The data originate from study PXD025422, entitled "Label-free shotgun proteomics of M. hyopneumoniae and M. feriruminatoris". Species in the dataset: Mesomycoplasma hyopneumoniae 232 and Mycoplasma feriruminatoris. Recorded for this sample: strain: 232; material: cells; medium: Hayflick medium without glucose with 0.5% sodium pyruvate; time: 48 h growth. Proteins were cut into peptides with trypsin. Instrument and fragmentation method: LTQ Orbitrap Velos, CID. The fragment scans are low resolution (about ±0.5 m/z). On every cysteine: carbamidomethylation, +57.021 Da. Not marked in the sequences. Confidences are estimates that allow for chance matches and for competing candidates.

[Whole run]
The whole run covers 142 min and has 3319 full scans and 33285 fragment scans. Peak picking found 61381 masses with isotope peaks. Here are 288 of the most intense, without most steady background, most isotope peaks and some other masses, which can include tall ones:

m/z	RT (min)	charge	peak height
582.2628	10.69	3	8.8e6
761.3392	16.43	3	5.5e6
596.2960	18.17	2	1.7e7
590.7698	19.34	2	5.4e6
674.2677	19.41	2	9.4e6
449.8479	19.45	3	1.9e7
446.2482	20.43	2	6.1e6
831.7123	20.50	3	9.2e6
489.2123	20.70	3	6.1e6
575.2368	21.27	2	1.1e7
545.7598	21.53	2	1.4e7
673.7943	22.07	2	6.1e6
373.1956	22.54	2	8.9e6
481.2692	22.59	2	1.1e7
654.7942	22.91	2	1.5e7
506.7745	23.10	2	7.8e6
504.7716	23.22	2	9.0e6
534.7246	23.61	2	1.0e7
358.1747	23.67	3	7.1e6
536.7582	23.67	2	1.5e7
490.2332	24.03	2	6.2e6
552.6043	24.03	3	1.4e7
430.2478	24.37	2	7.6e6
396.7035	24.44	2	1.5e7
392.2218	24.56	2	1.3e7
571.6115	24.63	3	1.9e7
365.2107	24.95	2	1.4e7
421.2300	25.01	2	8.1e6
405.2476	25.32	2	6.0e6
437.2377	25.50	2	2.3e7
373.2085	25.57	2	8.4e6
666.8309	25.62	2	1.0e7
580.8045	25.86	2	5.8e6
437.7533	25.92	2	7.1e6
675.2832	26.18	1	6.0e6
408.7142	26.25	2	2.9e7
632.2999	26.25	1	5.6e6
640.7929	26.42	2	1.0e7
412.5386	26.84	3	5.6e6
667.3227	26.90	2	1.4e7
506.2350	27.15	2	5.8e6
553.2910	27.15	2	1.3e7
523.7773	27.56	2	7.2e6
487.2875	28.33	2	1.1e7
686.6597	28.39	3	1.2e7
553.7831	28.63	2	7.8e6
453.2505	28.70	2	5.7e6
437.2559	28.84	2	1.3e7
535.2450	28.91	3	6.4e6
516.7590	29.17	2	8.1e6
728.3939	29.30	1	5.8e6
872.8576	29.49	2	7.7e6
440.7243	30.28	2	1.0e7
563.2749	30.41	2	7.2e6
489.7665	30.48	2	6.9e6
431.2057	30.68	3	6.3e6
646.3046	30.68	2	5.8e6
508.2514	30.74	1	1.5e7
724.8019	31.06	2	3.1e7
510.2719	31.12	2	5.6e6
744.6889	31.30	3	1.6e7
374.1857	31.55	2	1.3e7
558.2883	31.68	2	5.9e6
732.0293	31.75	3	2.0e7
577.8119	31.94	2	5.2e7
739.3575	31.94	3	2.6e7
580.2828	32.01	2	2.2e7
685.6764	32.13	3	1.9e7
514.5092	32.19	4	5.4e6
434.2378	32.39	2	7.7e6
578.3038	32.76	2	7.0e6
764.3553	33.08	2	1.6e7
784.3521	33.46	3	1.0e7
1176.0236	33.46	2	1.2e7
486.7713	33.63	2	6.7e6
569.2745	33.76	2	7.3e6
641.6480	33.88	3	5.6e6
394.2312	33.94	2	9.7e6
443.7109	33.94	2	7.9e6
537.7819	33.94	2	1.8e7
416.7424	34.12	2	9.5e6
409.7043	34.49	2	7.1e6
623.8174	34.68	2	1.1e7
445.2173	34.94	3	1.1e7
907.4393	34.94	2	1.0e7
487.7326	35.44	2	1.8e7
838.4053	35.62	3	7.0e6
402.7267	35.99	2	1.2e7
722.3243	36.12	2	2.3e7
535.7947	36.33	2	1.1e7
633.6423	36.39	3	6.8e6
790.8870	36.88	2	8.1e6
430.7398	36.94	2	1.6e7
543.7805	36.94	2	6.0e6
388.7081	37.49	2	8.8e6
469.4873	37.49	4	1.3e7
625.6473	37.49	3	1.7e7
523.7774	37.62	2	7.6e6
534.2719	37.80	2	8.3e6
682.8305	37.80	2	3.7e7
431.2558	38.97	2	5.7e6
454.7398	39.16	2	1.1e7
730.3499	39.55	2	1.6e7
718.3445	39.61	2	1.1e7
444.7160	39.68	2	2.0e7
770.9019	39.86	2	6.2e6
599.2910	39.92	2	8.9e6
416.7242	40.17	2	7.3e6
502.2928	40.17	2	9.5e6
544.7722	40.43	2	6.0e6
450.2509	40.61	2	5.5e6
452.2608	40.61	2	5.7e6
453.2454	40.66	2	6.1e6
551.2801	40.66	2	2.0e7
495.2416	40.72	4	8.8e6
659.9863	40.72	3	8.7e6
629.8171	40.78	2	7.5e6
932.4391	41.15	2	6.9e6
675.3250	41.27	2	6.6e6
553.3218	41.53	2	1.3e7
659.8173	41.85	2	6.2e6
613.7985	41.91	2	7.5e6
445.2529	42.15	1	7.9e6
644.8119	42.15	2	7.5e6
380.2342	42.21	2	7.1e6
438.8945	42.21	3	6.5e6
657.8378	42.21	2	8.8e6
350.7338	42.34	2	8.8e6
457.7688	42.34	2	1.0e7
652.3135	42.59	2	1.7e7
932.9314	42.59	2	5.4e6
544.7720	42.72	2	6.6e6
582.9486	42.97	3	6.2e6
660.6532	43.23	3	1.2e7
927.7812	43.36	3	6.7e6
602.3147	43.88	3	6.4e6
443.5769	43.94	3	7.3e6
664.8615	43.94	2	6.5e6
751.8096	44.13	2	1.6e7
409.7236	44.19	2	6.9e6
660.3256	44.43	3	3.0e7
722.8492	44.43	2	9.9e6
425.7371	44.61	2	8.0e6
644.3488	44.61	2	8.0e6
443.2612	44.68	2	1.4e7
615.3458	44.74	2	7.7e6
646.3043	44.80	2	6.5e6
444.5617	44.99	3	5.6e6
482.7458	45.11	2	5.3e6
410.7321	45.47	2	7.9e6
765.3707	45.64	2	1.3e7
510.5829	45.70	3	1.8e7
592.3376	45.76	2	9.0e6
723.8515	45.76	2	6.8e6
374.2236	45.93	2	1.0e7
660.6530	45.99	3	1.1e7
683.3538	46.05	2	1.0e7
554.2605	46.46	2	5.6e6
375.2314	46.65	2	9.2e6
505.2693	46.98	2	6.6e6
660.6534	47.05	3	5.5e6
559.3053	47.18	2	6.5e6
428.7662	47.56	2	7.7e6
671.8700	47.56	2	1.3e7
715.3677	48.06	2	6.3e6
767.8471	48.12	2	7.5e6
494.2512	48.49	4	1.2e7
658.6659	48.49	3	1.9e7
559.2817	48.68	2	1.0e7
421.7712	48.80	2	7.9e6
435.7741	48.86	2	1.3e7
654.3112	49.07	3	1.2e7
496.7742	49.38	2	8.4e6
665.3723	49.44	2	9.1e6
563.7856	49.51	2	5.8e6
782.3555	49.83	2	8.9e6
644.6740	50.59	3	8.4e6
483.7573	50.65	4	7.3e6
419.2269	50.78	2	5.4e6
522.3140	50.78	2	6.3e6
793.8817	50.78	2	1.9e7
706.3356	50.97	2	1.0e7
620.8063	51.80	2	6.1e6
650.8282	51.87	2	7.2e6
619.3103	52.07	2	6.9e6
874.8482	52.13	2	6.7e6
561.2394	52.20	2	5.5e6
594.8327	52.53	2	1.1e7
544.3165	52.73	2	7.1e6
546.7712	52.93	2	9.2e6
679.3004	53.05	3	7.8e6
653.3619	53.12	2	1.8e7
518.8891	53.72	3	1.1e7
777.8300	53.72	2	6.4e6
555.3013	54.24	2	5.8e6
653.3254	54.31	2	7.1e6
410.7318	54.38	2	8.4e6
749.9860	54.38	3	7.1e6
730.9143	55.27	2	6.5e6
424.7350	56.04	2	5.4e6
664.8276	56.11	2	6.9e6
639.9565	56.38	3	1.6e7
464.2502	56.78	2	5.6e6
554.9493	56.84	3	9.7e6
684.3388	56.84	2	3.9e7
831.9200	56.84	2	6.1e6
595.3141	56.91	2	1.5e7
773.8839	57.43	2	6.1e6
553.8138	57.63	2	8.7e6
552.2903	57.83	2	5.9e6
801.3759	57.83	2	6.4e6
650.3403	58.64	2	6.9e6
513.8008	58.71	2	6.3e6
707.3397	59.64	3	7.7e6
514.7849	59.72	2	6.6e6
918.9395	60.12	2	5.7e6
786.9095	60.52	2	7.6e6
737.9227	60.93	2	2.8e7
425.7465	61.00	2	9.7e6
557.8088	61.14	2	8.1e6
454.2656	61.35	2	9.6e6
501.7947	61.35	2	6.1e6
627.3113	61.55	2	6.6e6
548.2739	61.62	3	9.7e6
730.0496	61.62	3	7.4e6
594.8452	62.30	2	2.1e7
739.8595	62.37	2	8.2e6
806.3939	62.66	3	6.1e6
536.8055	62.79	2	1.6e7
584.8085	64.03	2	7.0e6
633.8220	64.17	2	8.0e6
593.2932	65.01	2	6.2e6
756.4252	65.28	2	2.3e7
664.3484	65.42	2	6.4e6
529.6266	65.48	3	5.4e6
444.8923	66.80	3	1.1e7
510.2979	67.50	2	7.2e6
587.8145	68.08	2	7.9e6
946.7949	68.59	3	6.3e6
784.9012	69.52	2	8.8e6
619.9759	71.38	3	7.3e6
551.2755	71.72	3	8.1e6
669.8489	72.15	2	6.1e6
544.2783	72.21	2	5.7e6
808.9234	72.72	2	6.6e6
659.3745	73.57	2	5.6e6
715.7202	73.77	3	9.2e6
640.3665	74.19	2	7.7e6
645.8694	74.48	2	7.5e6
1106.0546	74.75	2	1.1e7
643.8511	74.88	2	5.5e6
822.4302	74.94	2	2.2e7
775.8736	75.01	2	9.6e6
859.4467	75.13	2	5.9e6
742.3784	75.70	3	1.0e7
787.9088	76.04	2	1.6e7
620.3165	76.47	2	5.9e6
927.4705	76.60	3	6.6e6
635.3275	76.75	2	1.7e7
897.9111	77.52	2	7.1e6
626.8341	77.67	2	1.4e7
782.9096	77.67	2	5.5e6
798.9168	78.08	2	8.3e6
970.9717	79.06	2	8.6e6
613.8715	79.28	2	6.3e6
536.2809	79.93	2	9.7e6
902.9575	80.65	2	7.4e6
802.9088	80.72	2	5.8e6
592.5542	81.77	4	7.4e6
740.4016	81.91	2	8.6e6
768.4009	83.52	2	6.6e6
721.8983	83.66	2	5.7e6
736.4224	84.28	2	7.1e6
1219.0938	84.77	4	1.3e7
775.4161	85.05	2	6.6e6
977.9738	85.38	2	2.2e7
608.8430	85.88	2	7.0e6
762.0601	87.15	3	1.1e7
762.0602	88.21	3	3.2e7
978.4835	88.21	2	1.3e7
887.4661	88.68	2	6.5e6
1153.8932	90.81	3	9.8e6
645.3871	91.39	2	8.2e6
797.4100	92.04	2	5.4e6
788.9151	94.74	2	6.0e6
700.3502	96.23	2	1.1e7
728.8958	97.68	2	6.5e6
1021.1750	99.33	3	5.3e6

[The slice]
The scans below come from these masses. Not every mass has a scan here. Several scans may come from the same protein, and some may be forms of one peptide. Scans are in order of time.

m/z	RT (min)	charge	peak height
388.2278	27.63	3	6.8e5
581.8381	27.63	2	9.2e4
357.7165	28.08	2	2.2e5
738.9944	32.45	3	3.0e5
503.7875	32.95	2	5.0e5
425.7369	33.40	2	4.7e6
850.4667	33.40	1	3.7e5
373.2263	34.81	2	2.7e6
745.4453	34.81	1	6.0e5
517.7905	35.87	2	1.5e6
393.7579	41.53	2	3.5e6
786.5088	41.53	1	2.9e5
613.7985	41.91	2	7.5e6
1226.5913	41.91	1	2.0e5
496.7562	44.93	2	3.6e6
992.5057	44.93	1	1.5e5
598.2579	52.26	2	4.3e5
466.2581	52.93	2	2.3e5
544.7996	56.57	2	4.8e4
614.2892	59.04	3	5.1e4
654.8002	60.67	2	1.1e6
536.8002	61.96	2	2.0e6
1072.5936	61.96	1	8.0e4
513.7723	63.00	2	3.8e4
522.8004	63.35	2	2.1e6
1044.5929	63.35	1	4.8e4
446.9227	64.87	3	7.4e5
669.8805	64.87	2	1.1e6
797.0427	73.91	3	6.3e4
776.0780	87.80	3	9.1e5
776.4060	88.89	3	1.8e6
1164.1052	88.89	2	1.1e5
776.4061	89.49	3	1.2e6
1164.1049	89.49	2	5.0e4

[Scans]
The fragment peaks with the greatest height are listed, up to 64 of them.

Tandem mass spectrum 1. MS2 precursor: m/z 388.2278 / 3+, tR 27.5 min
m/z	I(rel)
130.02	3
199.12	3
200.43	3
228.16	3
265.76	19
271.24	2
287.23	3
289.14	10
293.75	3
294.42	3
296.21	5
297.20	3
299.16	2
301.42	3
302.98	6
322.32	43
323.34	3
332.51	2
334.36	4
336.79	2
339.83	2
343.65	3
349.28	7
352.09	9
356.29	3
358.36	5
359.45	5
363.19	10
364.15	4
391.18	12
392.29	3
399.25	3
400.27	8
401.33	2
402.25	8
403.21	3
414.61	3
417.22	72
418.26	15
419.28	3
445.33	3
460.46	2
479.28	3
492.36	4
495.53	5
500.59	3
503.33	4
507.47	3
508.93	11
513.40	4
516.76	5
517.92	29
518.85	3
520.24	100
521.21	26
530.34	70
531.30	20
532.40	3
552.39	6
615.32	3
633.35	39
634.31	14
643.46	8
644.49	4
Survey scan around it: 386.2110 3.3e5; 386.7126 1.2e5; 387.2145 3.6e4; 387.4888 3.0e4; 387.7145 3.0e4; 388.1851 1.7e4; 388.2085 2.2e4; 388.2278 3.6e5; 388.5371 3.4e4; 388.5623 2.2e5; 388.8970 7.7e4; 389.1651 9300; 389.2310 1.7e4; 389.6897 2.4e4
What it could be:
- RAYEIINRK (prob. 99%)
Protein: L-lactate dehydrogenase (ldh, P0C0J2, Mesomycoplasma hyopneumoniae)
Ions assigned: 520.24: b4 | 417.22: y3 | 530.34: y4 | 322.32: y5^2 | 633.35: b5 | 521.21: b4 iso1 | 531.30: y4 iso1 | 265.76: y4^2 | 418.26: y3 iso1 | 634.31: b5 iso1 | 391.18: b3 | 508.93: b8^2 | 363.19: a3 | 400.27: y3-NH3 | 643.46: y5 | 644.49: y5 iso1 | 228.16: b2 | 399.25: y3-H2O | 392.29: b3 iso1 | 401.33: y3-NH3 iso1

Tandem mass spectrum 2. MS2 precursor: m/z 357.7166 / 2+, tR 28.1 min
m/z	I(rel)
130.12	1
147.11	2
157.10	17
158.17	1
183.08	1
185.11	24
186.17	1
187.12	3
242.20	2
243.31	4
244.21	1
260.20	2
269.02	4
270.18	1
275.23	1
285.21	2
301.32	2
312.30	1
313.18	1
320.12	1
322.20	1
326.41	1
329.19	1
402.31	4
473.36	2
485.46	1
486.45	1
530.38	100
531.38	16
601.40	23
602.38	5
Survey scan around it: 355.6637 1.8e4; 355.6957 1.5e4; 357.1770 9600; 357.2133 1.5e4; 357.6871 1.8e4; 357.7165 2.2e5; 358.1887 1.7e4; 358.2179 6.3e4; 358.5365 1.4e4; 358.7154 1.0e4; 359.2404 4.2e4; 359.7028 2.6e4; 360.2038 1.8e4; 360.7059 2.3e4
What it could be:
- IAGANLR (prob. 98%)
Protein: L-lactate dehydrogenase (ldh, P0C0J2, Mesomycoplasma hyopneumoniae)
Ions assigned: 530.38: y5 | 185.11: b2 | 601.40: y6 | 157.10: a2 or y1-H2O | 531.38: y5 iso1 | 602.38: y6 iso1 | 402.31: y3 | 242.20: b3

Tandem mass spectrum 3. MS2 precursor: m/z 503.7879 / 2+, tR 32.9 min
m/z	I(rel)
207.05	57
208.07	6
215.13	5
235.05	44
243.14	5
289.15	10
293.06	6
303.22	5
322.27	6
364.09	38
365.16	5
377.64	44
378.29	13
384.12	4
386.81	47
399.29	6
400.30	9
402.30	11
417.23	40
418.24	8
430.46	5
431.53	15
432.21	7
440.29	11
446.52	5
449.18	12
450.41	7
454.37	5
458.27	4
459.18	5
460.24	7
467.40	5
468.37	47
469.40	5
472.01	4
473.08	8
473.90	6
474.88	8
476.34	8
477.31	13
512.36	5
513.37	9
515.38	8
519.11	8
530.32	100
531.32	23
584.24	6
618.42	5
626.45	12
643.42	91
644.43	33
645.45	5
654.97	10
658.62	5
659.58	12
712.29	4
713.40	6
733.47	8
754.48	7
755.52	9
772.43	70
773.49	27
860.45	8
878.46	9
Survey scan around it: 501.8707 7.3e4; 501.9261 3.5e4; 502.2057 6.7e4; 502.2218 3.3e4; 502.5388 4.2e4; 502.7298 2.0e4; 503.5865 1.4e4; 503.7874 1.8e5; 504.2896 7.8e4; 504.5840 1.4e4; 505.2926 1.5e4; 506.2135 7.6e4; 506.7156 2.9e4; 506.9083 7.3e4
Compared with scan 1, the neutral mass is about 156.10 Da lighter. Shared peaks include that scan's y3, y4, y5 and y5^2. Shifted by that mass: scan 1's b3 to 235.05 (b2 here), b4 to 364.09 (b3 here), b5 to 477.31 (b4 here).
What it could be:
- AYEIINRK (prob. 99%)
Protein: L-lactate dehydrogenase (ldh, P0C0J2, Mesomycoplasma hyopneumoniae)
Ions assigned: 530.32: y4 | 643.42: y5 | 772.43: y6 | 207.05: a2 | 386.81: y6^2 | 468.37: y7^2 | 235.05: b2 | 417.23: y3 | 364.09: b3 | 644.43: y5 iso1 | 773.49: y6 iso1 | 531.32: y4 iso1 | 477.31: b4 | 626.45: y5-NH3 | 449.18: a4 | 755.52: y6-NH3 | 513.37: y4-NH3 | 400.30: y3-NH3 | 418.24: y3 iso1 | 860.45: b7 | 754.48: y6-H2O | 399.29: y3-H2O | 322.27: y5^2 | 365.16: b3 iso1 | 303.22: y2 | 459.18: b4-H2O | 512.36: y4-H2O

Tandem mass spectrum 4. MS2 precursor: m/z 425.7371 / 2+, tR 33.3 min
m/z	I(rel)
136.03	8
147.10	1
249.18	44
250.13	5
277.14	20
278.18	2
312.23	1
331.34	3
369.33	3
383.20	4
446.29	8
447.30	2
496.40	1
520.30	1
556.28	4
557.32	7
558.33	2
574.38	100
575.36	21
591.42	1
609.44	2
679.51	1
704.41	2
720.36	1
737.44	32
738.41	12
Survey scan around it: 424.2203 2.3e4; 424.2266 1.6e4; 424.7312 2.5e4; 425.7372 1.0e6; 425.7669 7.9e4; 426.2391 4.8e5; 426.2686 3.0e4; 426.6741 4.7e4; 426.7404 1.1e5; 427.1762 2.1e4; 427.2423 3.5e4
What it could be:
- IYQDAIK (prob. 99%)
Protein: L-lactate dehydrogenase (ldh, P0C0J2, Mesomycoplasma hyopneumoniae)
Ions assigned: 574.38: y5 | 249.18: a2 | 737.44: y6 | 575.36: y5 iso1 | 277.14: b2 | 738.41: y6 iso1 | 446.29: y4 | 136.03: immonium Y | 557.32: y5-NH3 | 556.28: y5-H2O | 331.34: y3 | 369.33: y6^2 | 704.41: b6 | 447.30: y4 iso1 | 558.33: y5-NH3 iso1 | 520.30: b4 | 591.42: b5

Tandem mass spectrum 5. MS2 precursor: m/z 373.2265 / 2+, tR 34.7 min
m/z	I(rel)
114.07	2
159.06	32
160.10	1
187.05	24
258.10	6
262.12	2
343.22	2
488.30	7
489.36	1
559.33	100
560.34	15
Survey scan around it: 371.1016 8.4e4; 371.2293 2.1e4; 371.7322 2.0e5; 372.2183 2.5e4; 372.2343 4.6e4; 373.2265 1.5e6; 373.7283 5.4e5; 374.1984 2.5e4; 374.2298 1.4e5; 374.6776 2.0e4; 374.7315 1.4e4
What it could be:
- SVAIIDK (prob. 98%)
Protein: L-lactate dehydrogenase (ldh, P0C0J2, Mesomycoplasma hyopneumoniae)
Ions assigned: 559.33: y5 | 159.06: a2 | 187.05: b2 | 560.34: y5 iso1 | 488.30: y4 | 258.10: b3 | 262.12: y2 | 489.36: y4 iso1

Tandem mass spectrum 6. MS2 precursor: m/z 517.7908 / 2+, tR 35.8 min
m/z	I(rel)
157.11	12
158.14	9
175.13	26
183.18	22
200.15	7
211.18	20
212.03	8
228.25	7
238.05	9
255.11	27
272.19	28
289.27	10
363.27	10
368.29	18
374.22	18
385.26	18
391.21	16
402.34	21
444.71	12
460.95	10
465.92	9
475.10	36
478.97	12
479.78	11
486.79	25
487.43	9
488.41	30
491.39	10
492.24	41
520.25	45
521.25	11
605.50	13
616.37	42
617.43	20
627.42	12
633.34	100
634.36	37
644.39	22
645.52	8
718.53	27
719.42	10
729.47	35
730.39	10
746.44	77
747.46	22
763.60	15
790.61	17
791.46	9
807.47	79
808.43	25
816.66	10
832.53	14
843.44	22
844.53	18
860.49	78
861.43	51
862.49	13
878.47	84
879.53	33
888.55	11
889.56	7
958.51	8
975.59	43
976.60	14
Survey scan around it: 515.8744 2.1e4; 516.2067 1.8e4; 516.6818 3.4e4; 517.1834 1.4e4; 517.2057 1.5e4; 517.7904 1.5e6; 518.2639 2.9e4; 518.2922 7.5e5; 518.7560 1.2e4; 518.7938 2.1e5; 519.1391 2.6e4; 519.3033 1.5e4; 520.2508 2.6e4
Relative to scan 1, this peptide measures about 128.09 Da lighter. The peaks in common include that scan's b2, b3, b4 and b5. Shifted by that mass: scan 1's y3 to 289.27 (y2 here), y4 to 402.34 (y3 here).
What it could be:
- RAYEIINR (prob. 99%)
Protein: L-lactate dehydrogenase (ldh, P0C0J2, Mesomycoplasma hyopneumoniae)
Ions assigned: 633.34: b5 | 878.47: y7 | 807.47: y6 | 860.49: b7 | 746.44: b6 | 861.43: b7 iso1 | 520.25: b4 | 616.37: b5-NH3 | 634.36: b5 iso1 | 879.53: y7 iso1 | 272.19: y2-NH3 | 175.13: y1 | 808.43: y6 iso1 | 644.39: y5 | 747.46: b6 iso1 | 843.44: b7-NH3 | 402.34: y3 | 617.43: b5-NH3 iso1 | 211.18: b2-NH3 | 374.22: b3-NH3 | 385.26: y3-NH3 | 391.21: b3 | 157.11: y1-H2O | 521.25: b4 iso1 | 363.27: a3 | 289.27: y2 | 645.52: y5 iso1 | 228.25: b2 | 200.15: a2

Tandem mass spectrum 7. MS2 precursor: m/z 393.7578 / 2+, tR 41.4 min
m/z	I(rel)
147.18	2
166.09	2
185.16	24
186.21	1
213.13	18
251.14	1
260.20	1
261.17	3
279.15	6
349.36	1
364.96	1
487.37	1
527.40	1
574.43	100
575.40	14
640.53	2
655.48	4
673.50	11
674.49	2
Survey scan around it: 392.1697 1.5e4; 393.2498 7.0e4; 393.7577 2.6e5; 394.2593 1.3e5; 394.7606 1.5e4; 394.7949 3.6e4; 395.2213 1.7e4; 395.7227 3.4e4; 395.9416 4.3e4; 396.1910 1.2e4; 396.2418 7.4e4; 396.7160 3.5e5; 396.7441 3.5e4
What it could be:
- IVSNIIK (prob. 90%)
Protein: L-lactate dehydrogenase (ldh, P0C0J2, Mesomycoplasma hyopneumoniae)
Ions assigned: 574.43: y5 | 185.16: a2 | 213.13: b2 | 575.40: y5 iso1 | 673.50: y6 | 655.48: y6-H2O | 147.18: y1 | 674.49: y6 iso1 | 527.40: b5

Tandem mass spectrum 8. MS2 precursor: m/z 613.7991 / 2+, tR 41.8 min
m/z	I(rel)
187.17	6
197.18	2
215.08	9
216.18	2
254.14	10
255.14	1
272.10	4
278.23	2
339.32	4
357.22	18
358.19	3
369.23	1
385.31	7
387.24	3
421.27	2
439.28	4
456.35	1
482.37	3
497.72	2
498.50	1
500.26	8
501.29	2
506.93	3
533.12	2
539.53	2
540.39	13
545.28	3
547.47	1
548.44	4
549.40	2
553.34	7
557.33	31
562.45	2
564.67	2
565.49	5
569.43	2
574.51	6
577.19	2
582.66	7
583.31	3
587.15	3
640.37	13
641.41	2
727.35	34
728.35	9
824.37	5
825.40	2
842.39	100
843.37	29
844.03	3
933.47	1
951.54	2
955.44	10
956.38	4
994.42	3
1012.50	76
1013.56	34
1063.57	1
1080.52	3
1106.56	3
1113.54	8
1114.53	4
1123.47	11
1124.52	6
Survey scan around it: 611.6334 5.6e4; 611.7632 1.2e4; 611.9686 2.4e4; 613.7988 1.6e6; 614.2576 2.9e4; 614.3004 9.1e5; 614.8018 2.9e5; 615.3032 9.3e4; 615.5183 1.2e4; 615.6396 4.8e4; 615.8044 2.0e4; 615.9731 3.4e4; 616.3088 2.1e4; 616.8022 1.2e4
What it could be:
- LTGIDSSNYEK (prob. 99%)
Protein: L-lactate dehydrogenase (ldh, P0C0J2, Mesomycoplasma hyopneumoniae)
Ions assigned: 842.39: y7 | 1012.50: y9 | 1013.56: y9 iso1 | 727.35: y6 | 557.33: y10^2 | 843.37: y7 iso1 | 357.22: a4 | 640.37: y5 | 955.44: y8 | 254.14: b3-H2O | 215.08: b2 | 728.35: y6 iso1 | 1113.54: y10 | 500.26: b5 | 385.31: b4 | 553.34: y4 | 187.17: a2 | 824.37: y7-H2O | 439.28: y3 | 1114.53: y10 iso1 | 272.10: b3 | 956.38: y8 iso1 | 506.93: y9^2 | 1080.52: b10 | 482.37: b5-H2O | 994.42: y9-H2O | 641.41: y5 iso1 | 501.29: b5 iso1 | 569.43: b6-H2O | 951.54: b9 | 197.18: b2-H2O | 933.47: b9-H2O

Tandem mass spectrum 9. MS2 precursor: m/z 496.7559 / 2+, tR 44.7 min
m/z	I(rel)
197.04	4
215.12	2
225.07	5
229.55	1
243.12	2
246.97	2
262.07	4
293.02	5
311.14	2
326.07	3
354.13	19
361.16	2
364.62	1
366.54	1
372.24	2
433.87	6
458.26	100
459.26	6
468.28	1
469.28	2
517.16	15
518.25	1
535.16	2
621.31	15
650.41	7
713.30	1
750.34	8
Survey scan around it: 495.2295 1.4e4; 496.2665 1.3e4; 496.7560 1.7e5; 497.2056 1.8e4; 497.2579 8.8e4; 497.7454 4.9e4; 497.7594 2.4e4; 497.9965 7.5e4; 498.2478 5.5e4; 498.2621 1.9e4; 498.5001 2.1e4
What it could be:
- ELEYPVSR (prob. 99%)
Protein: L-lactate dehydrogenase (ldh, P0C0J2, Mesomycoplasma hyopneumoniae)
Ions assigned: 458.26: y4 | 354.13: b3-H2O | 621.31: y5 | 517.16: b4-H2O | 750.34: y6 | 459.26: y4 iso1 | 225.07: b2-H2O | 262.07: y2 | 311.14: y5^2 | 361.16: y3 | 215.12: a2 | 243.12: b2 | 535.16: b4 | 518.25: b4-H2O iso1 | 713.30: b6-H2O

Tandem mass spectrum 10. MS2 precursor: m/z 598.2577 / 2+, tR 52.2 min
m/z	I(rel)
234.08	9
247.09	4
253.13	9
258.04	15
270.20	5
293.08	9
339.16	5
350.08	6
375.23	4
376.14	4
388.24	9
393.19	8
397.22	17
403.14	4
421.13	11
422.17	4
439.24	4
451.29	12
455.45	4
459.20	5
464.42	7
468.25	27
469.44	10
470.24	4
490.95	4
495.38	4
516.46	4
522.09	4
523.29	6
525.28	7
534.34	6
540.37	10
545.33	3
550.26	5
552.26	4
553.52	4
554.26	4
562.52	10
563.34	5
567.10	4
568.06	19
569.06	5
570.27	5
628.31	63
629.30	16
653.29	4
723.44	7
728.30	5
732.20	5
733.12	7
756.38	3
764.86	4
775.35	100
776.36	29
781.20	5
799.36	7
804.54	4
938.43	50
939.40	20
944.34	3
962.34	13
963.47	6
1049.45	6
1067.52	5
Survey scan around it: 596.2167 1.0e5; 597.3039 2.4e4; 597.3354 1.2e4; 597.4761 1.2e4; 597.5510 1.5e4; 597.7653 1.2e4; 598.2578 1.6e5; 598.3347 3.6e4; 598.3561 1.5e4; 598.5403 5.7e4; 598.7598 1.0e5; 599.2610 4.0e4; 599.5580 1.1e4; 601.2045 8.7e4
What it could be:
- AGEYFCAYSK (prob. 99%)
Protein: L-lactate dehydrogenase (ldh, P0C0J2, Mesomycoplasma hyopneumoniae)
Ions assigned: 775.35: y6 | 628.31: y5 | 938.43: y7 | 776.36: y6 iso1 | 468.25: y4 | 939.40: y7 iso1 | 397.22: y3 | 629.30: y5 iso1 | 258.04: b3 | 962.34: b8 | 451.29: y4-NH3 | 421.13: b4 | 469.44: y4 iso1 | 388.24: y6^2 | 234.08: y2 | 393.19: a4 | 799.36: b7 | 534.34: y8^2 | 963.47: b8 iso1 | 1067.52: y8 | 550.26: b5-H2O | 728.30: b6 | 781.20: b7-H2O | 403.14: b4-H2O | 944.34: b8-H2O

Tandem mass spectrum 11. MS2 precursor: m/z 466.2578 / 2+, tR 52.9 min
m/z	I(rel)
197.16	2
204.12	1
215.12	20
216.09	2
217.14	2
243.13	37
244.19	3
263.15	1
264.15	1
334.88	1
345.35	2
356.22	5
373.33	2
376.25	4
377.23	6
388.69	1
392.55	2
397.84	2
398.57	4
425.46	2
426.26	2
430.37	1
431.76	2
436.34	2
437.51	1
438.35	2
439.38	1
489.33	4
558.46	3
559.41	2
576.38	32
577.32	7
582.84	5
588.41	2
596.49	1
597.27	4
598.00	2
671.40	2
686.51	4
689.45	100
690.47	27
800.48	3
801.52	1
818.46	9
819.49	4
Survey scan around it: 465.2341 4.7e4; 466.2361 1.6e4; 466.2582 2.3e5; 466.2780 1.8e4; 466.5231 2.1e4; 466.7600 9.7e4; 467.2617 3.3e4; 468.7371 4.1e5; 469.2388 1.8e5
What it could be:
- IEISLNDK (prob. 99%)
Protein: L-lactate dehydrogenase (ldh, P0C0J2, Mesomycoplasma hyopneumoniae)
Ions assigned: 689.45: y6 | 243.13: b2 | 576.38: y5 | 690.47: y6 iso1 | 215.12: a2 | 818.46: y7 | 577.32: y5 iso1 | 356.22: b3 | 376.25: y3 | 489.33: y4 | 819.49: y7 iso1 | 558.46: y5-H2O | 800.48: y7-H2O

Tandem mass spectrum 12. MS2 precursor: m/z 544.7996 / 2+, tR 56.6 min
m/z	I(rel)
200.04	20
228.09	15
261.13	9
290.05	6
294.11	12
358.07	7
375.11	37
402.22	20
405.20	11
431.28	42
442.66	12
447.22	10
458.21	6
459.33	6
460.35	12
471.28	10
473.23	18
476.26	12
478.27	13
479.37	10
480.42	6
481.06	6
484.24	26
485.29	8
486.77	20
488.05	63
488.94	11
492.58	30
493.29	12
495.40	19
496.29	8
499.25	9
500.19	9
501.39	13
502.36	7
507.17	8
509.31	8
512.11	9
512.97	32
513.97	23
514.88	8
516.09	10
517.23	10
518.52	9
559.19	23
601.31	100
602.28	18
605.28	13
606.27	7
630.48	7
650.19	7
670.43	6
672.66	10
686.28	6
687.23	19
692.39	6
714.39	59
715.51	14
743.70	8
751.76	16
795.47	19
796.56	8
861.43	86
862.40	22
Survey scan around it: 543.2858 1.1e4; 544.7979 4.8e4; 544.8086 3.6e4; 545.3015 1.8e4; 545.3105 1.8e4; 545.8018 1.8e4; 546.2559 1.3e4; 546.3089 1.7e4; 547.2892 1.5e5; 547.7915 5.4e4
Compared with scan 2, the neutral mass is about 374.17 Da heavier. Shared peaks include scan 2's y3 and y6. Moved by the same mass: scan 2's b2 to 559.19 (b5 here).
What it could be:
- NIM(ox)IAGANLR (prob. 99%)
Protein: L-lactate dehydrogenase (ldh, P0C0J2, Mesomycoplasma hyopneumoniae)
Ions assigned: 601.31: y6 | 861.43: y8 | 488.05: y9^2 or b4 | 714.39: y7 | 431.28: y8^2 | 375.11: b3 | 559.19: b5 | 862.40: y8 iso1 | 402.22: y3 | 200.04: a2 | 687.23: b7 | 473.23: y4 | 602.28: y6 iso1 | 228.09: b2 | 715.51: y7 iso1 | 471.28: b4-NH3 | 358.07: b3-NH3

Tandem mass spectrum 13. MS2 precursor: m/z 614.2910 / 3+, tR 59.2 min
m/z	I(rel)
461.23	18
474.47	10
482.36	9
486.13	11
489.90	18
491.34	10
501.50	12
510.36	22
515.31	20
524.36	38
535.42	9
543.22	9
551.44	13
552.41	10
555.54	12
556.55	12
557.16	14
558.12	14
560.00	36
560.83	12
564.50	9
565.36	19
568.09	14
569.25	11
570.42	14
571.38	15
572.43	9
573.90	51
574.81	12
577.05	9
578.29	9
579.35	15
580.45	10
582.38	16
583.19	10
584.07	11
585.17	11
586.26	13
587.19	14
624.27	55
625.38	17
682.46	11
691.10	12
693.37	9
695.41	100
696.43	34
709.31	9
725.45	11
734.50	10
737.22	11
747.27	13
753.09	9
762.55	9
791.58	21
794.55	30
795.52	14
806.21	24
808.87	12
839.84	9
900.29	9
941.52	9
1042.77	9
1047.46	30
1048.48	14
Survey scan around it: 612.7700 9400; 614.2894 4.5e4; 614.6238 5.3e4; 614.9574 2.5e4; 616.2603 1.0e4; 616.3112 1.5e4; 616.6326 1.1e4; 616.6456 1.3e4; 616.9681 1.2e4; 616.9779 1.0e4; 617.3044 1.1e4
What it could be:
- VMGEHGDSSFVAYSNIK (prob. 99%)
Protein: L-lactate dehydrogenase (ldh, P0C0J2, Mesomycoplasma hyopneumoniae)
Ions assigned: 695.41: y6 | 624.27: y5 | 573.90: b11^2 | 524.36: b10^2 | 696.43: y6 iso1 | 794.55: y7 | 1047.46: b10 | 806.21: y15^2 | 791.58: b15^2 | 461.23: y4 | 625.38: y5 iso1 | 795.52: y7 iso1 | 1048.48: b10 iso1 | 691.10: b13^2 | 734.50: b14^2 | 900.29: b9 | 941.52: y8

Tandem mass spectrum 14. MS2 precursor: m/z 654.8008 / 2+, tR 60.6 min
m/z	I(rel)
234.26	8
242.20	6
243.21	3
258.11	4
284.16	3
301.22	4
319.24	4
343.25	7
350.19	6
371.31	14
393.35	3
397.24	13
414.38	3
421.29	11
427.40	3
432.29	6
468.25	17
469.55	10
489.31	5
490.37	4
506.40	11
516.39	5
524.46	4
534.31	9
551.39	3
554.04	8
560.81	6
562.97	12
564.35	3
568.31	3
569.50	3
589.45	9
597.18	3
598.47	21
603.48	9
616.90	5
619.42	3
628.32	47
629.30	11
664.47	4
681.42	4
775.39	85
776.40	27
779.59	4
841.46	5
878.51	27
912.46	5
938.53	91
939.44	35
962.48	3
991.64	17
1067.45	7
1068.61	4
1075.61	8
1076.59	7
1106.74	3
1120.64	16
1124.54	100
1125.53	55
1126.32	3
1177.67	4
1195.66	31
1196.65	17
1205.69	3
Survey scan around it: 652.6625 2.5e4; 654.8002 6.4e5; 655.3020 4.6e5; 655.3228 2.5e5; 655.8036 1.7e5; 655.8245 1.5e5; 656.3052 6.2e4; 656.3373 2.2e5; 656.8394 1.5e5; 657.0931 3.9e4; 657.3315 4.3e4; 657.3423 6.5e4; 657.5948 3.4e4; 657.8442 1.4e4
Compared with scan 10, this peptide measures about 113.09 Da heavier. Shared peaks include scan 10's y2, y3, y4, y5, y6, y7 and y8. Shifted by that mass: scan 10's b3 to 371.31 (b4 here), b4 to 534.31 (b5 here), b6 to 841.46 (b7 here), b7 to 912.46 (b8 here), b8 to 1075.61 (b9 here).
What it could be:
- IAGEYFCAYSK (prob. 99%)
Protein: L-lactate dehydrogenase (ldh, P0C0J2, Mesomycoplasma hyopneumoniae)
Ions assigned: 1124.54: y9 | 938.53: y7 | 775.39: y6 | 1125.53: y9 iso1 | 628.32: y5 | 939.44: y7 iso1 | 1195.66: y10 | 776.40: y6 iso1 | 598.47: y10^2 | 468.25: y4 | 1196.65: y10 iso1 | 371.31: b4 | 397.24: y3 | 562.97: y9^2 | 629.30: y5 iso1 | 506.40: a5 | 534.31: b5 | 589.45: y10-H2O^2 | 1075.61: b9 | 234.26: y2 | 343.25: a4 | 1067.45: y8 | 1076.59: b9 iso1 | 242.20: b3 | 516.39: b5-H2O | 912.46: b8 | 841.46: b7 | 681.42: b6 | 1068.61: y8 iso1

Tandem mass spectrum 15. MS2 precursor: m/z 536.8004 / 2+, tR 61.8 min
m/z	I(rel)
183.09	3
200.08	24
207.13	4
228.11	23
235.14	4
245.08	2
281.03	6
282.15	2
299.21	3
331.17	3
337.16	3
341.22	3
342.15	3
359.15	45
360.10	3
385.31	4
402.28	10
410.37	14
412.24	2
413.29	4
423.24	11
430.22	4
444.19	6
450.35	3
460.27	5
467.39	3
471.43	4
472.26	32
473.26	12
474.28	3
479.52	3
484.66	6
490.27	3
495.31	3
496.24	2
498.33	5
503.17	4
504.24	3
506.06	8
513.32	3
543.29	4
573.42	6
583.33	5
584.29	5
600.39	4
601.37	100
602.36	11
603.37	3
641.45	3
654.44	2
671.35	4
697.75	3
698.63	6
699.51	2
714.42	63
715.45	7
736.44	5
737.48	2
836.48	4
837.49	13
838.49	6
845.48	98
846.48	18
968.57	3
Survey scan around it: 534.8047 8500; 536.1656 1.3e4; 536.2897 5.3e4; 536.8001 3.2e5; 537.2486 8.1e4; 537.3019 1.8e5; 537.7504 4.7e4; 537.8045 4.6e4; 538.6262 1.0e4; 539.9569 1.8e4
Compared with scan 12, this peptide measures about 16.00 Da lighter. The peaks in common include scan 12's b2, y3, y4, y6 and y7. Moved by the same mass, divided by the ion's charge: scan 12's b3 to 359.15, b5 to 543.29, b7 to 671.35, y8 to 845.48, y8^2 to 423.24.
What it could be:
- NIMIAGANLR (prob. 99%)
Protein: L-lactate dehydrogenase (ldh, P0C0J2, Mesomycoplasma hyopneumoniae)
Ions assigned: 601.37: y6 | 845.48: y8 | 714.42: y7 | 359.15: b3 | 472.26: b4 | 200.08: a2 | 228.11: b2 | 846.48: y8 iso1 | 473.26: y4 | 602.36: y6 iso1 | 423.24: y8^2 | 402.28: y3 | 715.45: y7 iso1 | 444.19: a4 | 600.39: b6 | 671.35: b7 | 543.29: b5 | 385.31: y3-NH3 | 342.15: b3-NH3 | 513.32: y5-NH3 | 331.17: a3 | 360.10: b3 iso1 | 341.22: b3-H2O | 474.28: y4 iso1

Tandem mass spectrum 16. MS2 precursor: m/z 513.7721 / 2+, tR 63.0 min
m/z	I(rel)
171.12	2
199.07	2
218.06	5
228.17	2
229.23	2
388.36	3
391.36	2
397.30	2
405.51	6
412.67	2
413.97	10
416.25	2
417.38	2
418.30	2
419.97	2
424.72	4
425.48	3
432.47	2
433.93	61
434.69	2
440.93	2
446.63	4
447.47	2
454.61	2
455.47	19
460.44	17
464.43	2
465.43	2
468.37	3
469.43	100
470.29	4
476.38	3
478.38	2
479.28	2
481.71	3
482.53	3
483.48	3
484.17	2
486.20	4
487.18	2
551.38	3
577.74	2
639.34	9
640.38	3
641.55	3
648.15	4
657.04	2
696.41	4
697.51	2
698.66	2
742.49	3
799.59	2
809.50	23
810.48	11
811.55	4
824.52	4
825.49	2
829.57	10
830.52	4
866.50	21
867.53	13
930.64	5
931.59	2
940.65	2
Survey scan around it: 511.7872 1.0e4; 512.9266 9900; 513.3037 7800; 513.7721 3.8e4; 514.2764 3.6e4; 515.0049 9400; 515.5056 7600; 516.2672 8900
What it could be:
- RATFYGIGAA (prob. 99%)
Protein: L-lactate dehydrogenase (ldh, P0C0J2, Mesomycoplasma hyopneumoniae)
Ions assigned: 469.43: b9^2 | 433.93: b8^2 | 809.50: b7 | 866.50: b8 | 460.44: b9-H2O^2 | 867.53: b8 iso1 | 810.48: b7 iso1 | 639.34: b5 | 218.06: y3 | 696.41: b6 | 388.36: y5 | 551.38: y6 | 476.38: b4 | 640.38: b5 iso1 | 697.51: b6 iso1 | 799.59: y8

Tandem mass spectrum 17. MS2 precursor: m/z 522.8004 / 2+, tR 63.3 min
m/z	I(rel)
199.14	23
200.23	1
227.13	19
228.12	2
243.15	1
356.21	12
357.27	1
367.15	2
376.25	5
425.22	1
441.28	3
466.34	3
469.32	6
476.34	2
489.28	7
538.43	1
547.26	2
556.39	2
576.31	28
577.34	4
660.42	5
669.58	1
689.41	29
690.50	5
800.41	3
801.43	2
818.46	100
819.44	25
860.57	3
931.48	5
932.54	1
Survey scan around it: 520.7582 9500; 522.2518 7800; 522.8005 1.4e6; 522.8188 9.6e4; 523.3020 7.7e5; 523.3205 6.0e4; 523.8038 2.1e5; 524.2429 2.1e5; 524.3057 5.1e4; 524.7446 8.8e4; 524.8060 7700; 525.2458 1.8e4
Against scan 11, the neutral mass is about 113.09 Da heavier. Shared peaks include that scan's y3, y4, y5, y6 and y7. Moved by the same mass: scan 11's b2 to 356.21 (b3 here), b3 to 469.32 (b4 here).
What it could be:
- IIEISLNDK (prob. 99%)
Protein: L-lactate dehydrogenase (ldh, P0C0J2, Mesomycoplasma hyopneumoniae)
Ions assigned: 818.46: y7 | 689.41: y6 | 576.31: y5 | 819.44: y7 iso1 | 199.14: a2 | 227.13: b2 | 356.21: b3 | 489.28: y4 | 469.32: b4 | 690.50: y6 iso1 | 931.48: y8 | 376.25: y3 | 577.34: y5 iso1 | 800.41: y7-H2O | 466.34: y8^2 | 441.28: a4 | 556.39: b5 | 932.54: y8 iso1 | 357.27: b3 iso1

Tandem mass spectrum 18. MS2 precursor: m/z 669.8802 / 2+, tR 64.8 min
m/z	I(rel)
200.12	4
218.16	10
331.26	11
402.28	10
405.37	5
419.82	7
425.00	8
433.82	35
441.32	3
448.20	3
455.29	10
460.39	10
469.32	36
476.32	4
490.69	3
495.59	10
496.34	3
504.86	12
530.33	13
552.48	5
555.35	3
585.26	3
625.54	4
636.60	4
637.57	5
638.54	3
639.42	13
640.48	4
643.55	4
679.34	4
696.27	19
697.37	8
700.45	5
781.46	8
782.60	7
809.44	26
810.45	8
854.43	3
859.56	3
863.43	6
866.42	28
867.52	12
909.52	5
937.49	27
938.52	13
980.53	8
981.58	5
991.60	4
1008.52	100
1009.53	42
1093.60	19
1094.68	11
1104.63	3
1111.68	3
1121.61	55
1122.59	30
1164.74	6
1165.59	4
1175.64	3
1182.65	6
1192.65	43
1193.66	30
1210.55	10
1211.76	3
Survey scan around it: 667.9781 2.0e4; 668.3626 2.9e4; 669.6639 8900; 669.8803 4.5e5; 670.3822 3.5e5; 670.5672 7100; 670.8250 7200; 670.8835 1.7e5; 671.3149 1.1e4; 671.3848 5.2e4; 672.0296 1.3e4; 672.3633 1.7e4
Against scan 16, the neutral mass is about 312.22 Da heavier. Shared peaks include scan 16's b4, b5, b6, b7, b8, b8^2 and b9^2. Moved by the same mass: that scan's y3 to 530.33 (y6 here), y5 to 700.45 (y8 here), y6 to 863.43 (y9 here), y8 to 1111.68 (y11 here).
What it could be:
- RATFYGIGAAIAK (prob. 99%)
Protein: L-lactate dehydrogenase (ldh, P0C0J2, Mesomycoplasma hyopneumoniae)
Ions assigned: 1008.52: b10 | 1121.61: b11 | 1192.65: b12 | 1009.53: b10 iso1 | 469.32: b9^2 | 433.82: b8^2 | 1193.66: b12 iso1 | 1122.59: b11 iso1 | 866.42: b8 | 937.49: b9 | 809.44: b7 | 696.27: b6 | 1093.60: y11-H2O or a11 | 530.33: y6 | 938.52: b9 iso1 | 639.42: b5 | 504.86: b10^2 | 867.52: b8 iso1 | 331.26: y3 | 402.28: y4 | 218.16: y2 | 455.29: y5-H2O | 810.45: b7 iso1 | 781.46: a7 | 697.37: b6 iso1 | 980.53: a10 | 863.43: y9 | 1182.65: y12 | 909.52: a9 | 700.45: y8 | 643.55: y7 | 640.48: b5 iso1 | 679.34: b6-NH3 | 476.32: b4 | 991.60: b10-NH3 | 1111.68: y11 | 448.20: a4 | 1175.64: b12-NH3 | 1104.63: b11-NH3

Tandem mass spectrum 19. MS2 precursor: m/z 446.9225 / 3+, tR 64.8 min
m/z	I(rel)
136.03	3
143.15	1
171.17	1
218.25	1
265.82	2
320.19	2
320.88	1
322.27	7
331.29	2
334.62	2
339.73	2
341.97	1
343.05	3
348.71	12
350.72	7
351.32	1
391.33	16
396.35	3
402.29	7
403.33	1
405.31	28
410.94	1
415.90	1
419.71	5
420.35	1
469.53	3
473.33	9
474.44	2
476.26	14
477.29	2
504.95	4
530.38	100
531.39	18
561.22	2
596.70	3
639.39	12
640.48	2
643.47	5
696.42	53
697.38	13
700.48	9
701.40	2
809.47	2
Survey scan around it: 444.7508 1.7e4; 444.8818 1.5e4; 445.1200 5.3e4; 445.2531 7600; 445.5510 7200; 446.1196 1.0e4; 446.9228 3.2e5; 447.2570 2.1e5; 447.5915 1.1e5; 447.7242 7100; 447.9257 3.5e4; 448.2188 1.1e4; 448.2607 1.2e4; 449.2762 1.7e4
The same neutral mass as scan 18, in a different charge state and at about the same time. Recurring here: that scan's b7, b9^2, b10^2, y3, y4, y6, y7 and y8.
What it could be:
- RATFYGIGAAIAK (prob. 99%)
Protein: L-lactate dehydrogenase (ldh, P0C0J2, Mesomycoplasma hyopneumoniae)
Ions assigned: 530.38: y6 | 696.42: b6 | 405.31: b7^2 | 531.39: y6 iso1 | 476.26: b4 | 697.38: b6 iso1 | 639.39: b5 | 348.71: b6^2 | 700.48: y8 | 473.33: y5 | 322.27: y7^2 | 350.72: y8^2 | 402.29: y4 | 643.47: y7 | 504.95: b10^2 | 469.53: b9^2 | 396.35: b7-H2O^2 | 136.03: immonium Y | 320.19: b5^2 | 477.29: b4 iso1 | 265.82: y6^2 | 339.73: b6-H2O^2 | 701.40: y8 iso1 | 640.48: b5 iso1 | 809.47: b7 | 331.29: y3 | 474.44: y5 iso1 | 403.33: y4 iso1

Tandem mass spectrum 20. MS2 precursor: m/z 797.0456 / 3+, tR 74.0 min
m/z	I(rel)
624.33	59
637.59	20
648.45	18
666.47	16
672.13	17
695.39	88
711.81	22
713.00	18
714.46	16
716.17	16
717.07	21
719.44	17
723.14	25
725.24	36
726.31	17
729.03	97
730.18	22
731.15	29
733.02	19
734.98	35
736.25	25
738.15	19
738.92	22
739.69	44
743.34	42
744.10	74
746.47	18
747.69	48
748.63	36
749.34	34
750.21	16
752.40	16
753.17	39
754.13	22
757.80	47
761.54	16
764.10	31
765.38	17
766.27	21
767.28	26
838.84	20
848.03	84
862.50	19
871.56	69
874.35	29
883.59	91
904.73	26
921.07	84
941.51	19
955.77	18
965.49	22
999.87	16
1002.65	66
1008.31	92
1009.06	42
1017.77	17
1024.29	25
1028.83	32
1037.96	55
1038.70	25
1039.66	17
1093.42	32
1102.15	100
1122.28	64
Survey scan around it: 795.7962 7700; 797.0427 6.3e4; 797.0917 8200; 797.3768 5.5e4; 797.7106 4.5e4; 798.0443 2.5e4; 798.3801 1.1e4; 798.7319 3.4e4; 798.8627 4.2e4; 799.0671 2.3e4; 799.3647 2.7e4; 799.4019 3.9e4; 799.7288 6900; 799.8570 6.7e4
Against scan 13, the neutral mass is about 548.26 Da heavier. Shared peaks include scan 13's y5, y6 and y8. Shifted by that mass, divided by the ion's charge: that scan's b11^2 to 848.03 (b16^2 here), b14^2 to 1008.31 (b19^2 here).
What it could be:
- SVQAYVMGEHGDSSFVAYSNIK (prob. 99%)
Protein: L-lactate dehydrogenase (ldh, P0C0J2, Mesomycoplasma hyopneumoniae)
Ions assigned: 1102.15: y20^2 | 1008.31: b19^2 | 883.59: b17^2 | 695.39: y6 | 921.07: y17^2 | 848.03: b16^2 | 871.56: y16^2 | 1002.65: y18^2 | 1122.28: b21^2 | 624.33: y5 | 1037.96: y19^2 | 725.24: b14^2 | 965.49: b9 | 941.51: y8 | 648.45: b6

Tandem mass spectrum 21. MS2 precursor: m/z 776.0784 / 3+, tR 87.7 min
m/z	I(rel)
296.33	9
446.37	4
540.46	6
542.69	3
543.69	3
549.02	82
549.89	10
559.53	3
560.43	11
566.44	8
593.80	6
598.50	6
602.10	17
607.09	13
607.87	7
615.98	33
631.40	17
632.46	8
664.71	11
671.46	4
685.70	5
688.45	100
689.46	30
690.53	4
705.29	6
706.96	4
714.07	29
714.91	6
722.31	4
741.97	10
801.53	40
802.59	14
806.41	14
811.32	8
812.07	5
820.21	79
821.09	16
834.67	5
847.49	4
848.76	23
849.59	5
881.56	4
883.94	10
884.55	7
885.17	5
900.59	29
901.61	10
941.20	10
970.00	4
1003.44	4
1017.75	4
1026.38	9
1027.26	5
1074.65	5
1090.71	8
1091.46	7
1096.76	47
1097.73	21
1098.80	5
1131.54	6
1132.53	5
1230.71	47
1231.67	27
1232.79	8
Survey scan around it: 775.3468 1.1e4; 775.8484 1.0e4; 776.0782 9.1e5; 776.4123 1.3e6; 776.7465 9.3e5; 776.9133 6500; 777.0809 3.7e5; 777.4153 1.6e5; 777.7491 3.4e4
What it could be:
- GEYGFHGVNIGVPVVLGANGIEK (prob. 99%)
Protein: L-lactate dehydrogenase (ldh, P0C0J2, Mesomycoplasma hyopneumoniae)
Ions assigned: 688.45: y7 | 549.02: y11^2 | 820.21: b16^2 | 1230.71: b12 | 1096.76: y11 | 801.53: y8 | 615.98: b12^2 | 689.46: y7 iso1 | 714.07: b14^2 | 900.59: y9 | 1231.67: b12 iso1 | 848.76: b17^2 | 1097.73: y11 iso1 | 631.40: y6 | 802.59: y8 iso1 | 607.09: b12-H2O^2 | 664.71: b13^2 | 560.43: y5 | 941.20: b19^2 | 901.61: y9 iso1 | 883.94: b18^2 | 1026.38: b21^2 | 632.46: y6 iso1 | 566.44: b11^2 | 1090.71: b22^2 | 598.50: y12^2 | 1131.54: b11 | 1074.65: b10 | 847.49: b8 | 671.46: y7-NH3 | 446.37: y4

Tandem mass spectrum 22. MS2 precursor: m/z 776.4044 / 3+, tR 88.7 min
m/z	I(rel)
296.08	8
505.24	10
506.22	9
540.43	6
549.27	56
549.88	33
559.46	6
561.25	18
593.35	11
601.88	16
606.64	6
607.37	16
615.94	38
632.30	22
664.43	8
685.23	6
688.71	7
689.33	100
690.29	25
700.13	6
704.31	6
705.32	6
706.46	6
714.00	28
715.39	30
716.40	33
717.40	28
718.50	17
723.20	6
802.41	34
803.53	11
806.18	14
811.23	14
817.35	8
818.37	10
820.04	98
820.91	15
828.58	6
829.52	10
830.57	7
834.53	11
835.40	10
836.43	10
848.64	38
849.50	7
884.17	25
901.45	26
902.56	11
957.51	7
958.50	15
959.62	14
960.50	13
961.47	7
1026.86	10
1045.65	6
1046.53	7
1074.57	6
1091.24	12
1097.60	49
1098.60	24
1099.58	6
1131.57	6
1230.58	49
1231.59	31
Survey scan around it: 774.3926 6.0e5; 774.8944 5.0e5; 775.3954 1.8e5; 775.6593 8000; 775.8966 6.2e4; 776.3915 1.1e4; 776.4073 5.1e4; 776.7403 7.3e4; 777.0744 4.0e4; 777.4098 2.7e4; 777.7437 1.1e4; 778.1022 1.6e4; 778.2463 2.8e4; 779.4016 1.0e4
Compared with scan 21, the neutral mass is about 0.98 Da heavier. The peaks in common include scan 21's b12^2, b13^2, b14^2, b16^2, b17^2, b18^2, b21^2 and y11^2.
What it could be:
- GEYGFHGVNIGVPVVLGAN(deam)GIEK (prob. 90%)
Protein: L-lactate dehydrogenase (ldh, P0C0J2, Mesomycoplasma hyopneumoniae)
Ions assigned: 689.33: y7 | 820.04: b16^2 | 549.27: y11^2 | 1230.58: b12 | 1097.60: y11 | 848.64: b17^2 | 615.94: b12^2 | 802.41: y8 | 1231.59: b12 iso1 | 714.00: b14^2 | 901.45: y9 | 690.29: y7 iso1 | 884.17: b18^2 | 1098.60: y11 iso1 | 632.30: y6 | 561.25: y5 | 1091.24: b22^2 | 803.53: y8 iso1 | 902.56: y9 iso1 | 1026.86: b21^2 | 664.43: b13^2 | 1046.53: a10 | 1131.57: b11 | 540.43: y11-H2O^2 | 1074.57: b10

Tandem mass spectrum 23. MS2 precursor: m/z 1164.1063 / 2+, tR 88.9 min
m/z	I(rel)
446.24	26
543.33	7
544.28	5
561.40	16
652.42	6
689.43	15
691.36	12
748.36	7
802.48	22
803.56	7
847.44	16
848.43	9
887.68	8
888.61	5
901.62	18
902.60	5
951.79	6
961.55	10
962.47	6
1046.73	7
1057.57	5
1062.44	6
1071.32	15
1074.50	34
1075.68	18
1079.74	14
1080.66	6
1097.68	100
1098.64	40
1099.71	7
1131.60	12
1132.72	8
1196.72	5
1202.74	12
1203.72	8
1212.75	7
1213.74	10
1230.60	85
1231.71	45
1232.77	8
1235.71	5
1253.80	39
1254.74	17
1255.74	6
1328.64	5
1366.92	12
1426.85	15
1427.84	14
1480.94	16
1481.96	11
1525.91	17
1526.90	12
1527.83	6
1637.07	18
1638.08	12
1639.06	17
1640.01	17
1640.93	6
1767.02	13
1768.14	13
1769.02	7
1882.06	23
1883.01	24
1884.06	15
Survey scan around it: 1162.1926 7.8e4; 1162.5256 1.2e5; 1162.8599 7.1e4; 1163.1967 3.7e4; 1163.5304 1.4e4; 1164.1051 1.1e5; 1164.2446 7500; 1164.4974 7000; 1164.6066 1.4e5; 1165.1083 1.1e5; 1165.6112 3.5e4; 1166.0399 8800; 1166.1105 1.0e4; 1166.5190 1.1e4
The same neutral mass as scan 22, at another charge and at about the same time. The peaks in common include scan 22's b10, b11, b12, y5, y7, y8, y9 and y11.
What it could be:
- GEYGFHGVNIGVPVVLGAN(deam)GIEK (prob. 98%)
Protein: L-lactate dehydrogenase (ldh, P0C0J2, Mesomycoplasma hyopneumoniae)
Ions assigned: 1097.68: y11 | 1230.60: b12 | 1231.71: b12 iso1 | 1098.64: y11 iso1 | 1253.80: y13 | 1074.50: b10 | 446.24: y4 | 1883.01: b19 iso1 | 1882.06: b19 | 802.48: y8 | 901.62: y9 | 1075.68: b10 iso1 | 1637.07: y17 | 1254.74: y13 iso1 | 1525.91: b15 | 1640.01: b16 iso1 | 1639.06: b16 | 561.40: y5 | 1480.94: y15 | 847.44: b8 | 689.43: y7 | 1426.85: b14 | 1071.32: y21^2 | 1079.74: y11-H2O | 1427.84: b14 iso1 | 1767.02: b18 | 1768.14: b18 iso1 | 1131.60: b11 | 1526.90: b15 iso1 | 1366.92: y14 | 691.36: b6 | 1638.08: y17 iso1 | 1481.96: y15 iso1 | 1213.74: b12-NH3 | 961.55: b9 | 848.43: b8 iso1 | 887.68: y18^2 | 1132.72: b11 iso1 | 1046.73: a10 | 748.36: b7 | 1212.75: b12-H2O | 543.33: y5-H2O | 803.56: y8 iso1 | 962.47: b9 iso1 | 1235.71: y13-H2O | 1057.57: b10-NH3 | 1196.72: y12 | 902.60: y9 iso1

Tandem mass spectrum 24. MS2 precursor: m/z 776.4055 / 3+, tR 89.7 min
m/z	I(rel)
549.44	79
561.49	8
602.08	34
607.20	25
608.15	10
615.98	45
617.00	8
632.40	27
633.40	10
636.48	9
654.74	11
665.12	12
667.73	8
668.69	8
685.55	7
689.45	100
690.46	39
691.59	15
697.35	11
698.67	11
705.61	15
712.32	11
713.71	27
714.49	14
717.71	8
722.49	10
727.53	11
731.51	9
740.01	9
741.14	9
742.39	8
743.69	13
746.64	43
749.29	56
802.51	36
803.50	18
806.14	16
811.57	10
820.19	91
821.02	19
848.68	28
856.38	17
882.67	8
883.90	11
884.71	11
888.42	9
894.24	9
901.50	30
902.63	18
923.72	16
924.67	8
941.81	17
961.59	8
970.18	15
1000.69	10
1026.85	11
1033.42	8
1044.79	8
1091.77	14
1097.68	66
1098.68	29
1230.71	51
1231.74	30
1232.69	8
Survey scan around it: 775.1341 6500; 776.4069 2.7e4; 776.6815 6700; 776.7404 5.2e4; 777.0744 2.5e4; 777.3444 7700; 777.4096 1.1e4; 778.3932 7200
Same precursor as scan 22. The peaks in common include that scan's b21^2, y5, y6, y7, y8, y9, y11 and y11^2.
What it could be:
- GEYGFHGVNIGVPVVLGAN(deam)GIEK (prob. 95%)
Protein: L-lactate dehydrogenase (ldh, P0C0J2, Mesomycoplasma hyopneumoniae)
Ions assigned: 689.45: y7 | 820.19: b16^2 | 549.44: y11^2 | 1097.68: y11 | 1230.71: b12 | 615.98: b12^2 | 690.46: y7 iso1 | 802.51: y8 | 901.50: y9 | 1231.74: b12 iso1 | 1098.68: y11 iso1 | 848.68: b17^2 | 632.40: y6 | 902.63: y9 iso1 | 803.50: y8 iso1 | 941.81: b19^2 | 970.18: b20^2 | 1026.85: b21^2 | 633.40: y6 iso1 | 1000.69: y10 | 741.14: y15^2 | 561.49: y5

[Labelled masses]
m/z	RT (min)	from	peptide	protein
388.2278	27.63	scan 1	RAYEIINRK	ldh
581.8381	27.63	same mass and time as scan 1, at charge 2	RAYEIINRK	ldh
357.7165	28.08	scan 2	IAGANLR	ldh
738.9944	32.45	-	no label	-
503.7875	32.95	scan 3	AYEIINRK	ldh
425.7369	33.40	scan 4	IYQDAIK	ldh
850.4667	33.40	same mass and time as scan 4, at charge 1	IYQDAIK	ldh
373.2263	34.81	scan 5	SVAIIDK	ldh
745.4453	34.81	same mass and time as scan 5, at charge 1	SVAIIDK	ldh
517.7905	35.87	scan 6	RAYEIINR	ldh
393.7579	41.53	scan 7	IVSNIIK	ldh
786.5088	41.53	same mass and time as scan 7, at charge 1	IVSNIIK	ldh
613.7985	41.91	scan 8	LTGIDSSNYEK	ldh
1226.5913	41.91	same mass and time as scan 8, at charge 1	LTGIDSSNYEK	ldh
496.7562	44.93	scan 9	ELEYPVSR	ldh
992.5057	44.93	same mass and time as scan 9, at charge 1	ELEYPVSR	ldh
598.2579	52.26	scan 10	AGEYFCAYSK	ldh
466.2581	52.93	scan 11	IEISLNDK	ldh
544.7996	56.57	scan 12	NIM(ox)IAGANLR	ldh
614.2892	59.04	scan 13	VMGEHGDSSFVAYSNIK	ldh
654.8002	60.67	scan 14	IAGEYFCAYSK	ldh
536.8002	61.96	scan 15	NIMIAGANLR	ldh
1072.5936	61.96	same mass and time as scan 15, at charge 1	NIMIAGANLR	ldh
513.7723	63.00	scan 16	RATFYGIGAA	ldh
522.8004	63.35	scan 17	IIEISLNDK	ldh
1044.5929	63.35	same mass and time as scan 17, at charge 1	IIEISLNDK	ldh
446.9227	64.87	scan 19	RATFYGIGAAIAK	ldh
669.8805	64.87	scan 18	RATFYGIGAAIAK	ldh
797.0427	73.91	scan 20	SVQAYVMGEHGDSSFVAYSNIK	ldh
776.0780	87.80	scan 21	GEYGFHGVNIGVPVVLGANGIEK	ldh
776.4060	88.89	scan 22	GEYGFHGVNIGVPVVLGAN(deam)GIEK	ldh
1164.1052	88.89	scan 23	GEYGFHGVNIGVPVVLGAN(deam)GIEK	ldh
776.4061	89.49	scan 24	GEYGFHGVNIGVPVVLGAN(deam)GIEK	ldh
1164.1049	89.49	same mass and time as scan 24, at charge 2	GEYGFHGVNIGVPVVLGAN(deam)GIEK	ldh

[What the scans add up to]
- Scans 1, 2, 3, 4, 5, 6, 7, 8, 9, 10, 11, 12, 13, 14, 15, 16, 17, 18, 19, 20, 21, 22, 23 and 24: 19 peptides of L-lactate dehydrogenase (ldh, P0C0J2, Mesomycoplasma hyopneumoniae). These scans cover residues 167-247, 251-292 and 300-313 of its 315 residues.